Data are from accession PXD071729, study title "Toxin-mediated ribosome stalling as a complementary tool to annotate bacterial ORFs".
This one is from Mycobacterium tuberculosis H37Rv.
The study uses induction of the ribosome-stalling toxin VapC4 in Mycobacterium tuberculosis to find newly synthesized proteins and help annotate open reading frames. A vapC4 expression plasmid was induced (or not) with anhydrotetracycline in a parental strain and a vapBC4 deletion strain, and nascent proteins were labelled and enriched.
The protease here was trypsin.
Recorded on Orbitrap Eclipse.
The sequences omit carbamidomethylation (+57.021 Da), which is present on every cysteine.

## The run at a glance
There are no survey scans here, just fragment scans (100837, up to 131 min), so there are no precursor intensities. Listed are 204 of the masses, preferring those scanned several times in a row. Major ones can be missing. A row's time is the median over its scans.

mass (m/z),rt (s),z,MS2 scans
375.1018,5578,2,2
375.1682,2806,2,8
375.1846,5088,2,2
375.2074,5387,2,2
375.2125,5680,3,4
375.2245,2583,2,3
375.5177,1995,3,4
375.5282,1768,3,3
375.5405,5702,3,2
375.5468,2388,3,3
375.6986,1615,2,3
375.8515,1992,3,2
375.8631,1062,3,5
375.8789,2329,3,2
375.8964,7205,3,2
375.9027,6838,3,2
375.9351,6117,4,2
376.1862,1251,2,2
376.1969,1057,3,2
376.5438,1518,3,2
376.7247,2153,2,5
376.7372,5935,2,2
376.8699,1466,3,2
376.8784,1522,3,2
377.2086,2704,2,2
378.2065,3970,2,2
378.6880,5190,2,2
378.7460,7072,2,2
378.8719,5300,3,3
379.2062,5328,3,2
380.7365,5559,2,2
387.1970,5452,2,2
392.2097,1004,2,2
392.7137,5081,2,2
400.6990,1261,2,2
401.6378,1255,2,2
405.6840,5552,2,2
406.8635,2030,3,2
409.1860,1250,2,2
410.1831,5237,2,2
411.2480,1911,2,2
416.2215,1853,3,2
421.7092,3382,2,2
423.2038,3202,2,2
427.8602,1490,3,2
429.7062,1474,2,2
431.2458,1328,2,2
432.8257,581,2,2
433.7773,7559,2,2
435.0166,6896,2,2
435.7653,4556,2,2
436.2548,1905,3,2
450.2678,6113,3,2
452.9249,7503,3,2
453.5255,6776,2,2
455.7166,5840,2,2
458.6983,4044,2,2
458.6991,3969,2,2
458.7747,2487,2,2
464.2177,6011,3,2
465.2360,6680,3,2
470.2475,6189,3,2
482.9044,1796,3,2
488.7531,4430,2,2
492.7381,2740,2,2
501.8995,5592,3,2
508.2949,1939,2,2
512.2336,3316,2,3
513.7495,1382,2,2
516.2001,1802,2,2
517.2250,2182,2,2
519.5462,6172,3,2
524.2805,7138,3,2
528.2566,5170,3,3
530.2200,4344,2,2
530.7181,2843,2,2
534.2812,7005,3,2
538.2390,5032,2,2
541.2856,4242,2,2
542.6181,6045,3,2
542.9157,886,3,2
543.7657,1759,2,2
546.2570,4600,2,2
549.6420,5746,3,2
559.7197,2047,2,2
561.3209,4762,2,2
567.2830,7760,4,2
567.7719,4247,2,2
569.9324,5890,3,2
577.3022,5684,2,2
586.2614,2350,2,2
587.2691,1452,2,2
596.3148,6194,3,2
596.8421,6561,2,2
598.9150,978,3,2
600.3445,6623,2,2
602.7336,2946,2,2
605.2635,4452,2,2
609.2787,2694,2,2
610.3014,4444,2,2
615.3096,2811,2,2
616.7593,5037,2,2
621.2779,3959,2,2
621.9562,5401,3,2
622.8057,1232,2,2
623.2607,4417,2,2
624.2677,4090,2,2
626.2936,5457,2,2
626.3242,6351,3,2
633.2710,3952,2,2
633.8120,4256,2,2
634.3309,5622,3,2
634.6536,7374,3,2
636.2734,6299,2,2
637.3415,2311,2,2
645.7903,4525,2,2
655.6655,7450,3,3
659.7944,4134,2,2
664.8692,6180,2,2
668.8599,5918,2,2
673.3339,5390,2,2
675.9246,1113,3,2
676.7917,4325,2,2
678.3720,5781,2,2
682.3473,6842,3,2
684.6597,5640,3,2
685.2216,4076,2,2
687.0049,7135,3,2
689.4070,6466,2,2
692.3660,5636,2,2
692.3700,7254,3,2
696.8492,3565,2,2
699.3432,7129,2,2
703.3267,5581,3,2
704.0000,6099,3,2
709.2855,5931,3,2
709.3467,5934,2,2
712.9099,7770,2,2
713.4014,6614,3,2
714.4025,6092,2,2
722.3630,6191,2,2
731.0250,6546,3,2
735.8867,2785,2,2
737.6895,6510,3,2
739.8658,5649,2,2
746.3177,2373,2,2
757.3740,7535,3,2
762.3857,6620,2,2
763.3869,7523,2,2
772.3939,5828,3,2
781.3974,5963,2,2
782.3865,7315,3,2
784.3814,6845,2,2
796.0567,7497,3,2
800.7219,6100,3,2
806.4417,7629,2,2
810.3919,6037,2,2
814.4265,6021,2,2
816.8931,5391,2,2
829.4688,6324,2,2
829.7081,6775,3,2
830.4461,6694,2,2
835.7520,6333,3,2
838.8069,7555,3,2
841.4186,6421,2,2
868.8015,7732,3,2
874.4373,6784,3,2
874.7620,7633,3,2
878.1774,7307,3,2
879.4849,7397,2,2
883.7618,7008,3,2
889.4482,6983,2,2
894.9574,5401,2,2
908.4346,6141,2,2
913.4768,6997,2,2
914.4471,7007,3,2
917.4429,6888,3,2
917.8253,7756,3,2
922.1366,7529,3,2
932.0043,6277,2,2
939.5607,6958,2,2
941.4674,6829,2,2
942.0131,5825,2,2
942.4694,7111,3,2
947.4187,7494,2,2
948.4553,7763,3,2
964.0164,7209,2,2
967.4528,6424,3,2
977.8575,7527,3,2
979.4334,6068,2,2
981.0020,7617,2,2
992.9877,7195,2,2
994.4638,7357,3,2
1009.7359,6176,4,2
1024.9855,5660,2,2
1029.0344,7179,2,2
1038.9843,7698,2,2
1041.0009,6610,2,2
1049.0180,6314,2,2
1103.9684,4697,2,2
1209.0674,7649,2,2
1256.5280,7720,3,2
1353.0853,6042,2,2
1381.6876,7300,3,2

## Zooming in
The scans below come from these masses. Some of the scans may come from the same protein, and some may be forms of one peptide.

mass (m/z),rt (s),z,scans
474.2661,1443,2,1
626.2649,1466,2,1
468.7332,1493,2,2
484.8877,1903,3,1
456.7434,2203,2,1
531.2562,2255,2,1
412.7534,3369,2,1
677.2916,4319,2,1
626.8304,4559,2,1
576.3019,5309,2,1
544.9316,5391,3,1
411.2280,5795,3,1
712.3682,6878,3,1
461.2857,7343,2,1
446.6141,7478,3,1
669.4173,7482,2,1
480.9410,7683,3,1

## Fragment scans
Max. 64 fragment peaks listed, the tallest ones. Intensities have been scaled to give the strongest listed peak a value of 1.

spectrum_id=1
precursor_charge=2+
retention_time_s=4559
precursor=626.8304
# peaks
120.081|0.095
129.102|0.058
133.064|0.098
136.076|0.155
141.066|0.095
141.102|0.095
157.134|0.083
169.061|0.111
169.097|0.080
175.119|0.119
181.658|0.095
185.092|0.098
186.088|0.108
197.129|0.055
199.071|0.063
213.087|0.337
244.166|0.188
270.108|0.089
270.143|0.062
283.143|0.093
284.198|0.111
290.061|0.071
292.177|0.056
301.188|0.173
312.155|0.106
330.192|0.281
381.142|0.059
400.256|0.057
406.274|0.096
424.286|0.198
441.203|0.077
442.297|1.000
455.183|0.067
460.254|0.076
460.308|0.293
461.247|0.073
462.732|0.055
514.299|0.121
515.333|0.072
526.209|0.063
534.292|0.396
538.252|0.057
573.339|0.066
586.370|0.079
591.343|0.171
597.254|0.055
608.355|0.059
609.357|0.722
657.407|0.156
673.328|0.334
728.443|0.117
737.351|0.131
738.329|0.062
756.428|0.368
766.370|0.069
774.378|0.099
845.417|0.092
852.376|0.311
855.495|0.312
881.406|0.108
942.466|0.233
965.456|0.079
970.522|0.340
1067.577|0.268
Proposed peptides:
1. ANPDVEINVGPK (99%)
Ion assignments: 129.102 = y1-H2O, 169.061 = b2-NH3, 186.088 = b2, 244.166 = y2, 283.143 = b3, 301.188 = y3, 312.155 = int PDV, 381.142 = b4-NH3, 400.256 = y4, 514.299 = y5, 534.292 = y10^2, 756.428 = y7, 855.495 = y8, 970.522 = y9, 1067.577 = y10
Likely interfering peptide: YFPATPDSAAGR (2+), giving 175.119 = y1, 461.247 = y5, 673.328 = y7, 774.378 = y8, 845.417 = y9, 942.466 = y10

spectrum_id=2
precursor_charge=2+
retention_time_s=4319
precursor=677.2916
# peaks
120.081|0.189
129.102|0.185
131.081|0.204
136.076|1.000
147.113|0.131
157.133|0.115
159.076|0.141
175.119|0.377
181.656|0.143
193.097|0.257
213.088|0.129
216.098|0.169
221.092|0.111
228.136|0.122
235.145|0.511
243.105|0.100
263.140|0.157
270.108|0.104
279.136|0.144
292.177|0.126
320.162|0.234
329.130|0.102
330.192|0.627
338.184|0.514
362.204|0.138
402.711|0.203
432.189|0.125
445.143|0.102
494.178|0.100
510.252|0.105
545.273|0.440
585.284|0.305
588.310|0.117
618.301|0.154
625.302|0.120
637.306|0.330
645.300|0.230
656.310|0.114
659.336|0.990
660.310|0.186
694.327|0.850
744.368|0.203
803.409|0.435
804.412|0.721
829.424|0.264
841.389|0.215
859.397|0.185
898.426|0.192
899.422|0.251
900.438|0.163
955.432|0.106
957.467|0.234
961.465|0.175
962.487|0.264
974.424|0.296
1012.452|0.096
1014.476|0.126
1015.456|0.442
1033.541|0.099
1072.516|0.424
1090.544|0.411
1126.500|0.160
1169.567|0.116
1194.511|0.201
Proposed peptides: no peptide assigned
Several fragments fit a peptide of similar m/z: SAGYDDVSYGYR (2+), giving 159.076 = b2, 175.119 = y1, 216.098 = b3, 338.184 = y2, 645.300 = y5, 744.368 = y6, 859.397 = y7, 974.424 = y8, 1194.511 = y10

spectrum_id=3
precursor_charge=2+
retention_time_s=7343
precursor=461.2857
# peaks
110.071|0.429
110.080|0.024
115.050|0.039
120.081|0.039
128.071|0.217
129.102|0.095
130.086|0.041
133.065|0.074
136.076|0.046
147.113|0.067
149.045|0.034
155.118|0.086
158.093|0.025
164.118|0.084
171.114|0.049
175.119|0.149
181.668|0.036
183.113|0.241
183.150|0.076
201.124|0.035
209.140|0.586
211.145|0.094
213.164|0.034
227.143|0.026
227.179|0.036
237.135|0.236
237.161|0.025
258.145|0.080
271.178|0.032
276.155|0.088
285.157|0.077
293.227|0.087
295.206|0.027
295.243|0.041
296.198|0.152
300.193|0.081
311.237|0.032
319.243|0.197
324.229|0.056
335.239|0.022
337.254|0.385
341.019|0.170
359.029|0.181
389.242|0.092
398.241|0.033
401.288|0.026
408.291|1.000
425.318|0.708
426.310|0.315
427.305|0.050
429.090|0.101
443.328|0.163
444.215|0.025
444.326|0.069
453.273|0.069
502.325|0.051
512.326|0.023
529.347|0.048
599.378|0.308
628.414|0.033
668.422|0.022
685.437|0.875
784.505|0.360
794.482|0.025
Proposed peptides:
1. HVGVQLLR (99%)
Ion assignments: 110.071 = imm. H, 158.093 = y1-NH3, 175.119 = y1, 209.140 = a2, 237.135 = b2, 271.178 = y2-NH3, 285.157 = int GVQ, 398.241 = int GVQL, 401.288 = y3, 529.347 = y4, 628.414 = y5, 685.437 = y6, 784.505 = y7

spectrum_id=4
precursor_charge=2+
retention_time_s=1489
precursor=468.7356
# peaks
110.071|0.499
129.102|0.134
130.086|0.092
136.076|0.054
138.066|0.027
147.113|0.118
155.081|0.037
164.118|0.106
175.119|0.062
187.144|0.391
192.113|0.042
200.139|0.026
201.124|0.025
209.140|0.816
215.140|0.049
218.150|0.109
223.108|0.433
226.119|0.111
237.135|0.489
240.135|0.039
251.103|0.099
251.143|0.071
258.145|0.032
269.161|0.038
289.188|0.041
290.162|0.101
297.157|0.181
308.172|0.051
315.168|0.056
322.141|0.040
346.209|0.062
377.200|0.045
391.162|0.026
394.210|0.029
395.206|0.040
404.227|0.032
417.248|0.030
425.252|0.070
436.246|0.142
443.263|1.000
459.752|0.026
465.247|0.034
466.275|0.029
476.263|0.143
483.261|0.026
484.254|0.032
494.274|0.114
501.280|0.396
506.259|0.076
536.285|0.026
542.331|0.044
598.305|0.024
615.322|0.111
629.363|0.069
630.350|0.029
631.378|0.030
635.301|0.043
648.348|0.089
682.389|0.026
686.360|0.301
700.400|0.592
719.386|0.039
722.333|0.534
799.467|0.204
Proposed peptides:
1. TLSEETTR (90%)
Ion assignments: 175.119 = y1, 187.144 = a2, 215.140 = b2, 506.259 = y4, 635.301 = y5, 722.333 = y6
Likely interfering peptide: HVASVPGAAK (2+), giving 147.113 = y1, 218.150 = y2, 237.135 = b2, 289.188 = y3, 308.172 = b3, 346.209 = y4, 395.206 = b4, 443.263 = y5, 494.274 = b5, 542.331 = y6, 629.363 = y7, 648.348 = b7, 700.400 = y8, 719.386 = b8, 799.467 = y9

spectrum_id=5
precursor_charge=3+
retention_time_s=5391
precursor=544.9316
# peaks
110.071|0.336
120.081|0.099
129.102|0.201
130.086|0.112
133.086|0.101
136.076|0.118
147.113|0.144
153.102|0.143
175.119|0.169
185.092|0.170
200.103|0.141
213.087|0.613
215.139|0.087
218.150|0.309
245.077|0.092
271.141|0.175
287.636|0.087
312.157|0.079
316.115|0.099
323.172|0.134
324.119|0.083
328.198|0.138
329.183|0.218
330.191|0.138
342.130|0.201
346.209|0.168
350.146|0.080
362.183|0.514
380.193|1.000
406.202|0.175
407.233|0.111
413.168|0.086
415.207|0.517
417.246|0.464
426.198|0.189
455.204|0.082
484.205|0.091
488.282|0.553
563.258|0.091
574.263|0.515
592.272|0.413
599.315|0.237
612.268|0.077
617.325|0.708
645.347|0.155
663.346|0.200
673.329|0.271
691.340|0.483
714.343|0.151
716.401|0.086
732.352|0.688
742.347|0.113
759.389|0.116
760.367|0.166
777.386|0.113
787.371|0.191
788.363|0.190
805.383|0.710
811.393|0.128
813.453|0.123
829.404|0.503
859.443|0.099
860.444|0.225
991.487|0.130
Proposed peptides: no reliable match
Several fragments fit a peptide of similar m/z: ELHPDVNPDEAAQAK (3+), giving 147.113 = y1, 218.150 = y2, 346.209 = y3, 380.193 = b3, 417.246 = y4, 488.282 = y5, 592.272 = b5, 617.325 = y6, 691.340 = b6, 732.352 = y7, 805.383 = b7, 829.404 = y8

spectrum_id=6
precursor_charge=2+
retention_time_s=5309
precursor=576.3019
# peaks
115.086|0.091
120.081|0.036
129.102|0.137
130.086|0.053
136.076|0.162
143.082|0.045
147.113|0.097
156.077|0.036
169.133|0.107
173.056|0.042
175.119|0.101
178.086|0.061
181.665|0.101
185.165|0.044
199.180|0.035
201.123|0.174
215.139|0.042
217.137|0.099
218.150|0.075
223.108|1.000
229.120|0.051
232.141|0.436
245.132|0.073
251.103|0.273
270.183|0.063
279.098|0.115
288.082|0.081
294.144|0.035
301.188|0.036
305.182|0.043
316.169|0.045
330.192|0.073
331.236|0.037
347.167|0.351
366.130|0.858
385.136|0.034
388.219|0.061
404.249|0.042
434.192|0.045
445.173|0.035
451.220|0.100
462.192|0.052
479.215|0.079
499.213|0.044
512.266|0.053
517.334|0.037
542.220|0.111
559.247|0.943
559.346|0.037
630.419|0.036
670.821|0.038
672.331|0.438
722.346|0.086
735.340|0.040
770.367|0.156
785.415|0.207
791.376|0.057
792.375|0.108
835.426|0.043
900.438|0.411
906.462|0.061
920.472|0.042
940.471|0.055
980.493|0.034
Proposed peptides:
1. DGDAYLIVASK (90%)
Ion assignments: 129.102 = y1-H2O, 130.086 = y1-NH3, 136.076 = imm. Y, 147.113 = y1, 173.056 = b2, 288.082 = b3, 305.182 = y3, 404.249 = y4, 517.334 = y5, 630.419 = y6, 900.438 = b9-H2O
Likely interfering peptide: SYDILPDDGR (2+), giving 175.119 = y1, 232.141 = y2, 251.103 = b2, 347.167 = y3, 366.130 = b3, 462.192 = y4, 479.215 = b4, 559.247 = y5, 672.331 = y6, 785.415 = y7

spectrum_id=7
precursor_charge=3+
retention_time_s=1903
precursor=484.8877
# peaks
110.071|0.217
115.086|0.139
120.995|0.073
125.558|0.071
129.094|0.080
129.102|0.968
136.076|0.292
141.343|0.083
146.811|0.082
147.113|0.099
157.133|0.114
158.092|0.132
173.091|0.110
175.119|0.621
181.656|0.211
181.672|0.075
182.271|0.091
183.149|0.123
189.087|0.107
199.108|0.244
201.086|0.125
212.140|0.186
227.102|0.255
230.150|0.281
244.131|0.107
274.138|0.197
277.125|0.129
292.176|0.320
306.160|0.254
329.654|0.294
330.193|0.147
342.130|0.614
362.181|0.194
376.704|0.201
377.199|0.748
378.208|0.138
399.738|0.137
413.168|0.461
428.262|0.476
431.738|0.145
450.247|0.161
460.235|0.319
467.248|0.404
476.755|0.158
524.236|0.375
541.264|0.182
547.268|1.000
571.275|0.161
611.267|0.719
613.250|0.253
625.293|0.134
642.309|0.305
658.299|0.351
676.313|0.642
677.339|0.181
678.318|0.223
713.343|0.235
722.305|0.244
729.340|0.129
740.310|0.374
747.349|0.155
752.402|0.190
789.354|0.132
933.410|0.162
Proposed peptides:
1. TKPEDAAESM(+15.99)AMR (98%)
Ion assignments: 158.092 = y1-NH3, 175.119 = y1, 212.140 = b2-H2O, 230.150 = b2, 306.160 = y2, 342.130 = int PED, 377.199 = y3, 413.168 = int PEDA, 460.235 = y4-CH4SO, 524.236 = y4, 547.268 = y5-CH4SO, 571.275 = b5, 611.267 = y5, 613.250 = int PEDAAE, 625.293 = b6-NH3, 642.309 = b6, 676.313 = y12^2, 713.343 = b7, 722.305 = y6-H2O, 740.310 = y6, 747.349 = y7-CH4SO, 933.410 = y9-CH4SO

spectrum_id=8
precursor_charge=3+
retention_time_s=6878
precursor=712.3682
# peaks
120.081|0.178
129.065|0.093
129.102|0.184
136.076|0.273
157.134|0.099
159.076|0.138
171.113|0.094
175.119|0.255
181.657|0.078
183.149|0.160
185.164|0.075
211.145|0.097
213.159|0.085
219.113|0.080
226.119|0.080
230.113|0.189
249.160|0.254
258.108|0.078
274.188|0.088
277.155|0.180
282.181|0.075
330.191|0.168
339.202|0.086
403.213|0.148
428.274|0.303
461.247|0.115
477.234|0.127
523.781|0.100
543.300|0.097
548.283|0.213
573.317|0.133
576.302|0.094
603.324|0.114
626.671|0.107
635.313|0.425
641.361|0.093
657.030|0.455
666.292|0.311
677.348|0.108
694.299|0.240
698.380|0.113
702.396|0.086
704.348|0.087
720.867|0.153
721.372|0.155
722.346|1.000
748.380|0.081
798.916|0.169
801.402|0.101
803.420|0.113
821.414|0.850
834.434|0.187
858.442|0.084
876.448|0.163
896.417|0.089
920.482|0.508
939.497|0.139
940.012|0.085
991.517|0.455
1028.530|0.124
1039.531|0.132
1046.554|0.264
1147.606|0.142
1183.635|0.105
Proposed peptides:
1. EQPLAGVSGASVAEHVTVPMR (99%)
Ion assignments: 175.119 = y1, 230.113 = a2, 258.108 = b2, 282.181 = int PLA, 339.202 = int QPL, 403.213 = y3, 603.324 = y5, 626.671 = y19^3, 677.348 = y13^2, 702.396 = y6, 720.867 = y14^2, 721.372 = y14^2 iso1, 798.916 = y16^2, 821.414 = b9-H2O, 834.434 = y17^2, 858.442 = b18-NH3^2, 939.497 = y19^2, 1039.531 = y9
Likely interfering peptide: YLEAVTAAGLGVAVVSSSANTR (3+), giving 277.155 = b2, 461.247 = y4, 477.234 = b4, 576.302 = b5, 635.313 = y6, 722.346 = y7, 876.448 = b9, 920.482 = y9, 991.517 = y10, 1046.554 = b11, 1147.606 = y12

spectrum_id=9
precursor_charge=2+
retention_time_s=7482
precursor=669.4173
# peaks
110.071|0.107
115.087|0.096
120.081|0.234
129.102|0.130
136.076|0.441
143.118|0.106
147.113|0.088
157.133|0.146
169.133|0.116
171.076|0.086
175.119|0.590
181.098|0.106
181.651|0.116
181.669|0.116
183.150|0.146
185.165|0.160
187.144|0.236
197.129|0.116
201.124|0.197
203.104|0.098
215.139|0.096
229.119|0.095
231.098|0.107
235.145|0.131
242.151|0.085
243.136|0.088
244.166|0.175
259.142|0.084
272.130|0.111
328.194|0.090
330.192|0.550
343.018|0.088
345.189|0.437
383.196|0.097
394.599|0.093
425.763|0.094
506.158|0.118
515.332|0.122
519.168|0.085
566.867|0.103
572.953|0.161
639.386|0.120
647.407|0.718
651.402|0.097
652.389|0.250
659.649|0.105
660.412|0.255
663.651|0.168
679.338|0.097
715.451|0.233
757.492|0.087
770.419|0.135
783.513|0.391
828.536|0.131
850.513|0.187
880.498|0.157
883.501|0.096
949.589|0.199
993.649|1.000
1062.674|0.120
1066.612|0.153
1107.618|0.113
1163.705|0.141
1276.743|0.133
Proposed peptides:
1. TSRPIPVVVLTR (99%)
Ion assignments: 171.076 = b2-H2O, 175.119 = y1, 259.142 = y2-NH3, 345.189 = b3, 425.763 = b8^2, 566.867 = y10-NH3^2, 652.389 = b6, 660.412 = precursor-H2O^2, 783.513 = y7, 850.513 = b8, 949.589 = b9, 993.649 = y9, 1062.674 = b10, 1163.705 = b11

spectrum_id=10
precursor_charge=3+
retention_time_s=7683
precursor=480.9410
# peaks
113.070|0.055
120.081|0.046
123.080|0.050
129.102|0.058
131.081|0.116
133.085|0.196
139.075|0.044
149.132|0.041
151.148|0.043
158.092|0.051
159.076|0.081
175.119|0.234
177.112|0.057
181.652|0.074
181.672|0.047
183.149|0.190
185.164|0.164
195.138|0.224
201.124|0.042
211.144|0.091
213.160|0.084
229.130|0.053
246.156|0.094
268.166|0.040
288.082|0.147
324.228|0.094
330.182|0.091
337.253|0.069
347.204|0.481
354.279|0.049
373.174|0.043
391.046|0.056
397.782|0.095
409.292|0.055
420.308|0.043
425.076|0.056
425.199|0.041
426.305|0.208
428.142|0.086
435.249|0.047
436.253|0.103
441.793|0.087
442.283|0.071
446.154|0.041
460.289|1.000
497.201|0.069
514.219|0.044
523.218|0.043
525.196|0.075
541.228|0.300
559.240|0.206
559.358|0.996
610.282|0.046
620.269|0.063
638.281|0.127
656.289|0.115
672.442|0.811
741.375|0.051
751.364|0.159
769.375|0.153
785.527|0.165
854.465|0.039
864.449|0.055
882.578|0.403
Proposed peptides:
1. GTGDDLPILVLTAR (99%)
Ion assignments: 131.081 = a2, 158.092 = y1-NH3, 159.076 = b2, 175.119 = y1, 183.149 = int LP-CO, 185.164 = int LV-CO, 211.144 = int LP, 213.160 = int LV, 229.130 = y2-NH3, 246.156 = y2, 288.082 = int GDD, 324.228 = int LPI, 330.182 = y3-NH3, 347.204 = y3, 428.142 = b5-H2O, 441.793 = y8^2, 446.154 = b5, 460.289 = y4, 541.228 = b6-H2O, 559.240 = b6, 559.358 = y5, 638.281 = b7-H2O, 656.289 = b7, 672.442 = y6, 741.375 = a8, 751.364 = b8-H2O, 769.375 = b8, 785.527 = y7, 864.449 = b9-H2O, 882.578 = y8

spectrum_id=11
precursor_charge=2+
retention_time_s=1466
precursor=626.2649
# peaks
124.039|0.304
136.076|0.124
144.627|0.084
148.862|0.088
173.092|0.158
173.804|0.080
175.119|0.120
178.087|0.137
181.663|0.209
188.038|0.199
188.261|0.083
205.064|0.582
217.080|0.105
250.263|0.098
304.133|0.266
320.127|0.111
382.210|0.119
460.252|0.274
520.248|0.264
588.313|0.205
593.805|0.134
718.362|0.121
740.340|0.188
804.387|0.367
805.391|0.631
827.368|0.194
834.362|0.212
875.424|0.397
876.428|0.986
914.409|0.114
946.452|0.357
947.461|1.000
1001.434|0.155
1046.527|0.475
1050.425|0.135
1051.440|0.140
Proposed peptides: none found
Several fragments fit a peptide of similar m/z: GM(+15.99)VAASEQPTSR (2+), giving 175.119 = y1, 205.064 = b2, 304.133 = b3, 460.252 = y4, 588.313 = y5, 804.387 = y7, 875.424 = y8

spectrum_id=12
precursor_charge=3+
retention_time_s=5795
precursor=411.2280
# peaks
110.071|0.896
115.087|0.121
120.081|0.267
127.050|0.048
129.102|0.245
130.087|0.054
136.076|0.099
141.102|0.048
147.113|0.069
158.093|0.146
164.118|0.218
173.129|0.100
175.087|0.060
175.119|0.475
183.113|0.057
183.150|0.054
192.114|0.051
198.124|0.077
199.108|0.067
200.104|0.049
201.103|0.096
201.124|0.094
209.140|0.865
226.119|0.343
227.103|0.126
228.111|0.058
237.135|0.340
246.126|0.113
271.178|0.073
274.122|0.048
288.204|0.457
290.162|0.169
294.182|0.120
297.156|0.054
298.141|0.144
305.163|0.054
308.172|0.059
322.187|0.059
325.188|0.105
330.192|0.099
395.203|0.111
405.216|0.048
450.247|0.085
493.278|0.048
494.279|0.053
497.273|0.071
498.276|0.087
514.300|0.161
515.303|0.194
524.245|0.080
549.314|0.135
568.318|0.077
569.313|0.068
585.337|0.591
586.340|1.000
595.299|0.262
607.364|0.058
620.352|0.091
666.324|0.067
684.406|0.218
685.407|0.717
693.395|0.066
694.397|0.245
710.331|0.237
Proposed peptides: no reliable match

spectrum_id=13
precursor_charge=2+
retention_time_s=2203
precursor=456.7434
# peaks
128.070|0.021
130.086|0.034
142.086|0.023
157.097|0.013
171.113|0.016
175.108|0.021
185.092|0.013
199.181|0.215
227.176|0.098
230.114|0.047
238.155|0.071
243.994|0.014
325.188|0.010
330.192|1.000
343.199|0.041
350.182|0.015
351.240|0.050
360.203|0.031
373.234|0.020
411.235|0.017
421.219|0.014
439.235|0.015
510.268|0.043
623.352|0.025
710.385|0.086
Proposed peptides:
1. TTSLTYAR (90%)
Ion assignments: 175.108 = a2, 185.092 = b2-H2O, 510.268 = y4, 623.352 = y5, 710.385 = y6

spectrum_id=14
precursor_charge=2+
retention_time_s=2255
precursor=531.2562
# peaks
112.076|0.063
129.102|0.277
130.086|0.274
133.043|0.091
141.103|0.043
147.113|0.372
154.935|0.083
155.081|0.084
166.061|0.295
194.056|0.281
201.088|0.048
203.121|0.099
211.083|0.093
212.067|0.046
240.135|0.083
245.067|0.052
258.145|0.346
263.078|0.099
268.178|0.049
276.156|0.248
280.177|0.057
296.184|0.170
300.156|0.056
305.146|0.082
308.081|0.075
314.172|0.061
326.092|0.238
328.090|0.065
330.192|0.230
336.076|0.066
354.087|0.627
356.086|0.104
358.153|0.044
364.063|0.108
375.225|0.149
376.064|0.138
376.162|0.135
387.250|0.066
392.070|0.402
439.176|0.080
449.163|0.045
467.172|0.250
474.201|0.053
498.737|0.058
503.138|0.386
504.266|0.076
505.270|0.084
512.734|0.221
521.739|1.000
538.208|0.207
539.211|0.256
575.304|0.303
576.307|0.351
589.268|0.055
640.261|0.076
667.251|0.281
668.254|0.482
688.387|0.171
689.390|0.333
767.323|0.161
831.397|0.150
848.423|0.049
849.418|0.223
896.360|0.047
Proposed peptides:
1. MVLEQGDGGR (60%)
2. none of these (40%)
Ion assignments: 203.121 = a2, 589.268 = y6, 831.397 = y8

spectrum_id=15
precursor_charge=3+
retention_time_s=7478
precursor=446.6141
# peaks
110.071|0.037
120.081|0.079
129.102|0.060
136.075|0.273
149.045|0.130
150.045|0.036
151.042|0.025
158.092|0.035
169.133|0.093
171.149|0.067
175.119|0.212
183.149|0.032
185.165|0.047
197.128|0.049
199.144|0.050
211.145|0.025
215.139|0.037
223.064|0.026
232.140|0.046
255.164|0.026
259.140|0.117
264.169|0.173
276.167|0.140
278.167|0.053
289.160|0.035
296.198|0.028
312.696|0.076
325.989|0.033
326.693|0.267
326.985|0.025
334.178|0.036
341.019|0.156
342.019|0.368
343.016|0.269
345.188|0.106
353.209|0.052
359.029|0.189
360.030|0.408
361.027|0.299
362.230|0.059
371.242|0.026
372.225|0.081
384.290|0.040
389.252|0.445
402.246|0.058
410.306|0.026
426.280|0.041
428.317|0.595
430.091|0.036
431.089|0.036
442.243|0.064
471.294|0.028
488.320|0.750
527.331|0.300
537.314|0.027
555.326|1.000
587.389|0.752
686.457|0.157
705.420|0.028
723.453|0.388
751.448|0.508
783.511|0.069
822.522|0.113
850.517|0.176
Same neutral mass as scan 9, in a different charge state and at about the same time. Shared peaks include scan 9's b3, b8, y1 and y7.
Proposed peptides:
1. TSRPIPVVVLTR (99%)
Ion assignments: 158.092 = y1-NH3, 169.133 = int PV-CO, 171.149 = int VV-CO, 175.119 = y1, 183.149 = int PI-CO, 197.128 = int PV, 199.144 = int VV, 211.145 = int PI, 215.139 = int LT, 259.140 = y2-NH3, 276.167 = y2, 278.167 = b5^2, 296.198 = int PVV, 326.693 = b6^2, 345.188 = b3, 371.242 = y3-H2O, 372.225 = y3-NH3, 389.252 = y3, 442.243 = b4, 471.294 = y4-NH3, 488.320 = y4, 527.331 = a5, 537.314 = b5-H2O, 555.326 = b5, 587.389 = y5, 686.457 = y6, 723.453 = a7, 751.448 = b7, 783.511 = y7, 822.522 = a8, 850.517 = b8

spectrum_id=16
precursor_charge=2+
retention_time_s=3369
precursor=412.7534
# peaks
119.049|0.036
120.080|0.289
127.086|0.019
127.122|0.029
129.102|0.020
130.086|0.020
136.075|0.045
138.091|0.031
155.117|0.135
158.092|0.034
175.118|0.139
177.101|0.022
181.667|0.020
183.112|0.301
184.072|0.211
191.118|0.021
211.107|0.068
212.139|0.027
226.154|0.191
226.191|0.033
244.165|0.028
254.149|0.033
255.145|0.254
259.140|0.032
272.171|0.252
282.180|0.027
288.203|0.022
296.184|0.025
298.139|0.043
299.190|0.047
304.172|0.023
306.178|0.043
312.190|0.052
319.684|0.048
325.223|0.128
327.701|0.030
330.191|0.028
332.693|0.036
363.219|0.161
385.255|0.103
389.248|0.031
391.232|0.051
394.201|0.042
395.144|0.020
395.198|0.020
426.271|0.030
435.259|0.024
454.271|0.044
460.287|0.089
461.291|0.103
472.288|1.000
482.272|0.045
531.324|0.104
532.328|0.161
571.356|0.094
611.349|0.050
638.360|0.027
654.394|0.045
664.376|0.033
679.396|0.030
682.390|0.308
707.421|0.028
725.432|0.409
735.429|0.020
Proposed peptides:
1. AVAPPTIR (80%)
2. VAAPPTIR (10%)
The order of two neighbouring residues is in doubt.
Ion assignments (first sequence): 158.092 = y1-NH3, 175.118 = y1, 288.203 = y2, 327.701 = y6^2, 389.248 = y3, 654.394 = y6

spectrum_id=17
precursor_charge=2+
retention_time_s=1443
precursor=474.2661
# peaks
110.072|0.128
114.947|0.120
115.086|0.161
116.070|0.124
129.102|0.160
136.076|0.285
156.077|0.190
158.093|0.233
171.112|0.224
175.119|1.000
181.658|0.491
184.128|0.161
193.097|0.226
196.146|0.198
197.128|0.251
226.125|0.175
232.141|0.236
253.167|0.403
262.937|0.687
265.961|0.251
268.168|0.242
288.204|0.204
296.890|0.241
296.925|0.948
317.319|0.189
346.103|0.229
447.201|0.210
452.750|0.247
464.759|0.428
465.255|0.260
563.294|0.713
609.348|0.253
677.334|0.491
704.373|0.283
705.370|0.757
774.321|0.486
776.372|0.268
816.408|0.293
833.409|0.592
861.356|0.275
Proposed peptides: unassigned

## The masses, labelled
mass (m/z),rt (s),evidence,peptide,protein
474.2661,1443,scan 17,no label,-
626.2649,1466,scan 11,no label,-
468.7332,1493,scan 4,TLSEETTR,cobN
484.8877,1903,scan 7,TKPEDAAESM(+15.99)AMR,mprA
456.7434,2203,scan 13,TTSLTYAR,Rv1261c
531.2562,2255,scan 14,MVLEQGDGGR (uncertain),"murC, if the peptide is right"
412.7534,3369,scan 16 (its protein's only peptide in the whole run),AVAPPTIR (uncertain),"Uncharacterized protein (A0A0U0T9S7), if the peptide is right (rests on one peptide)"
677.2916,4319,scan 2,no label,-
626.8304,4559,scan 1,ANPDVEINVGPK,Rv1261c
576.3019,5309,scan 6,DGDAYLIVASK,Rv1261c
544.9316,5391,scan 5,no label,-
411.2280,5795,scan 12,no label,-
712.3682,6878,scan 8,EQPLAGVSGASVAEHVTVPMR,murC
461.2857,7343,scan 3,HVGVQLLR,Rv1261c
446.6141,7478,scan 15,TSRPIPVVVLTR,Rv1261c
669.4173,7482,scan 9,TSRPIPVVVLTR,Rv1261c
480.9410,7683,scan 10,GTGDDLPILVLTAR,mprA

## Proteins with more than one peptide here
- Scans 1, 3, 6, 9, 13 and 15: 5 peptides of F420H(2)-dependent quinone reductase Rv1261c (Rv1261c, P9WP13). These scans cover residues 10-17, 55-73, 88-99 and 137-148 of its 149 residues.
- Scans 7 and 10: 2 peptides of Response regulator MprA (mprA, P9WGM9). These scans cover residues 70-83 and 121-133 of its 230 residues.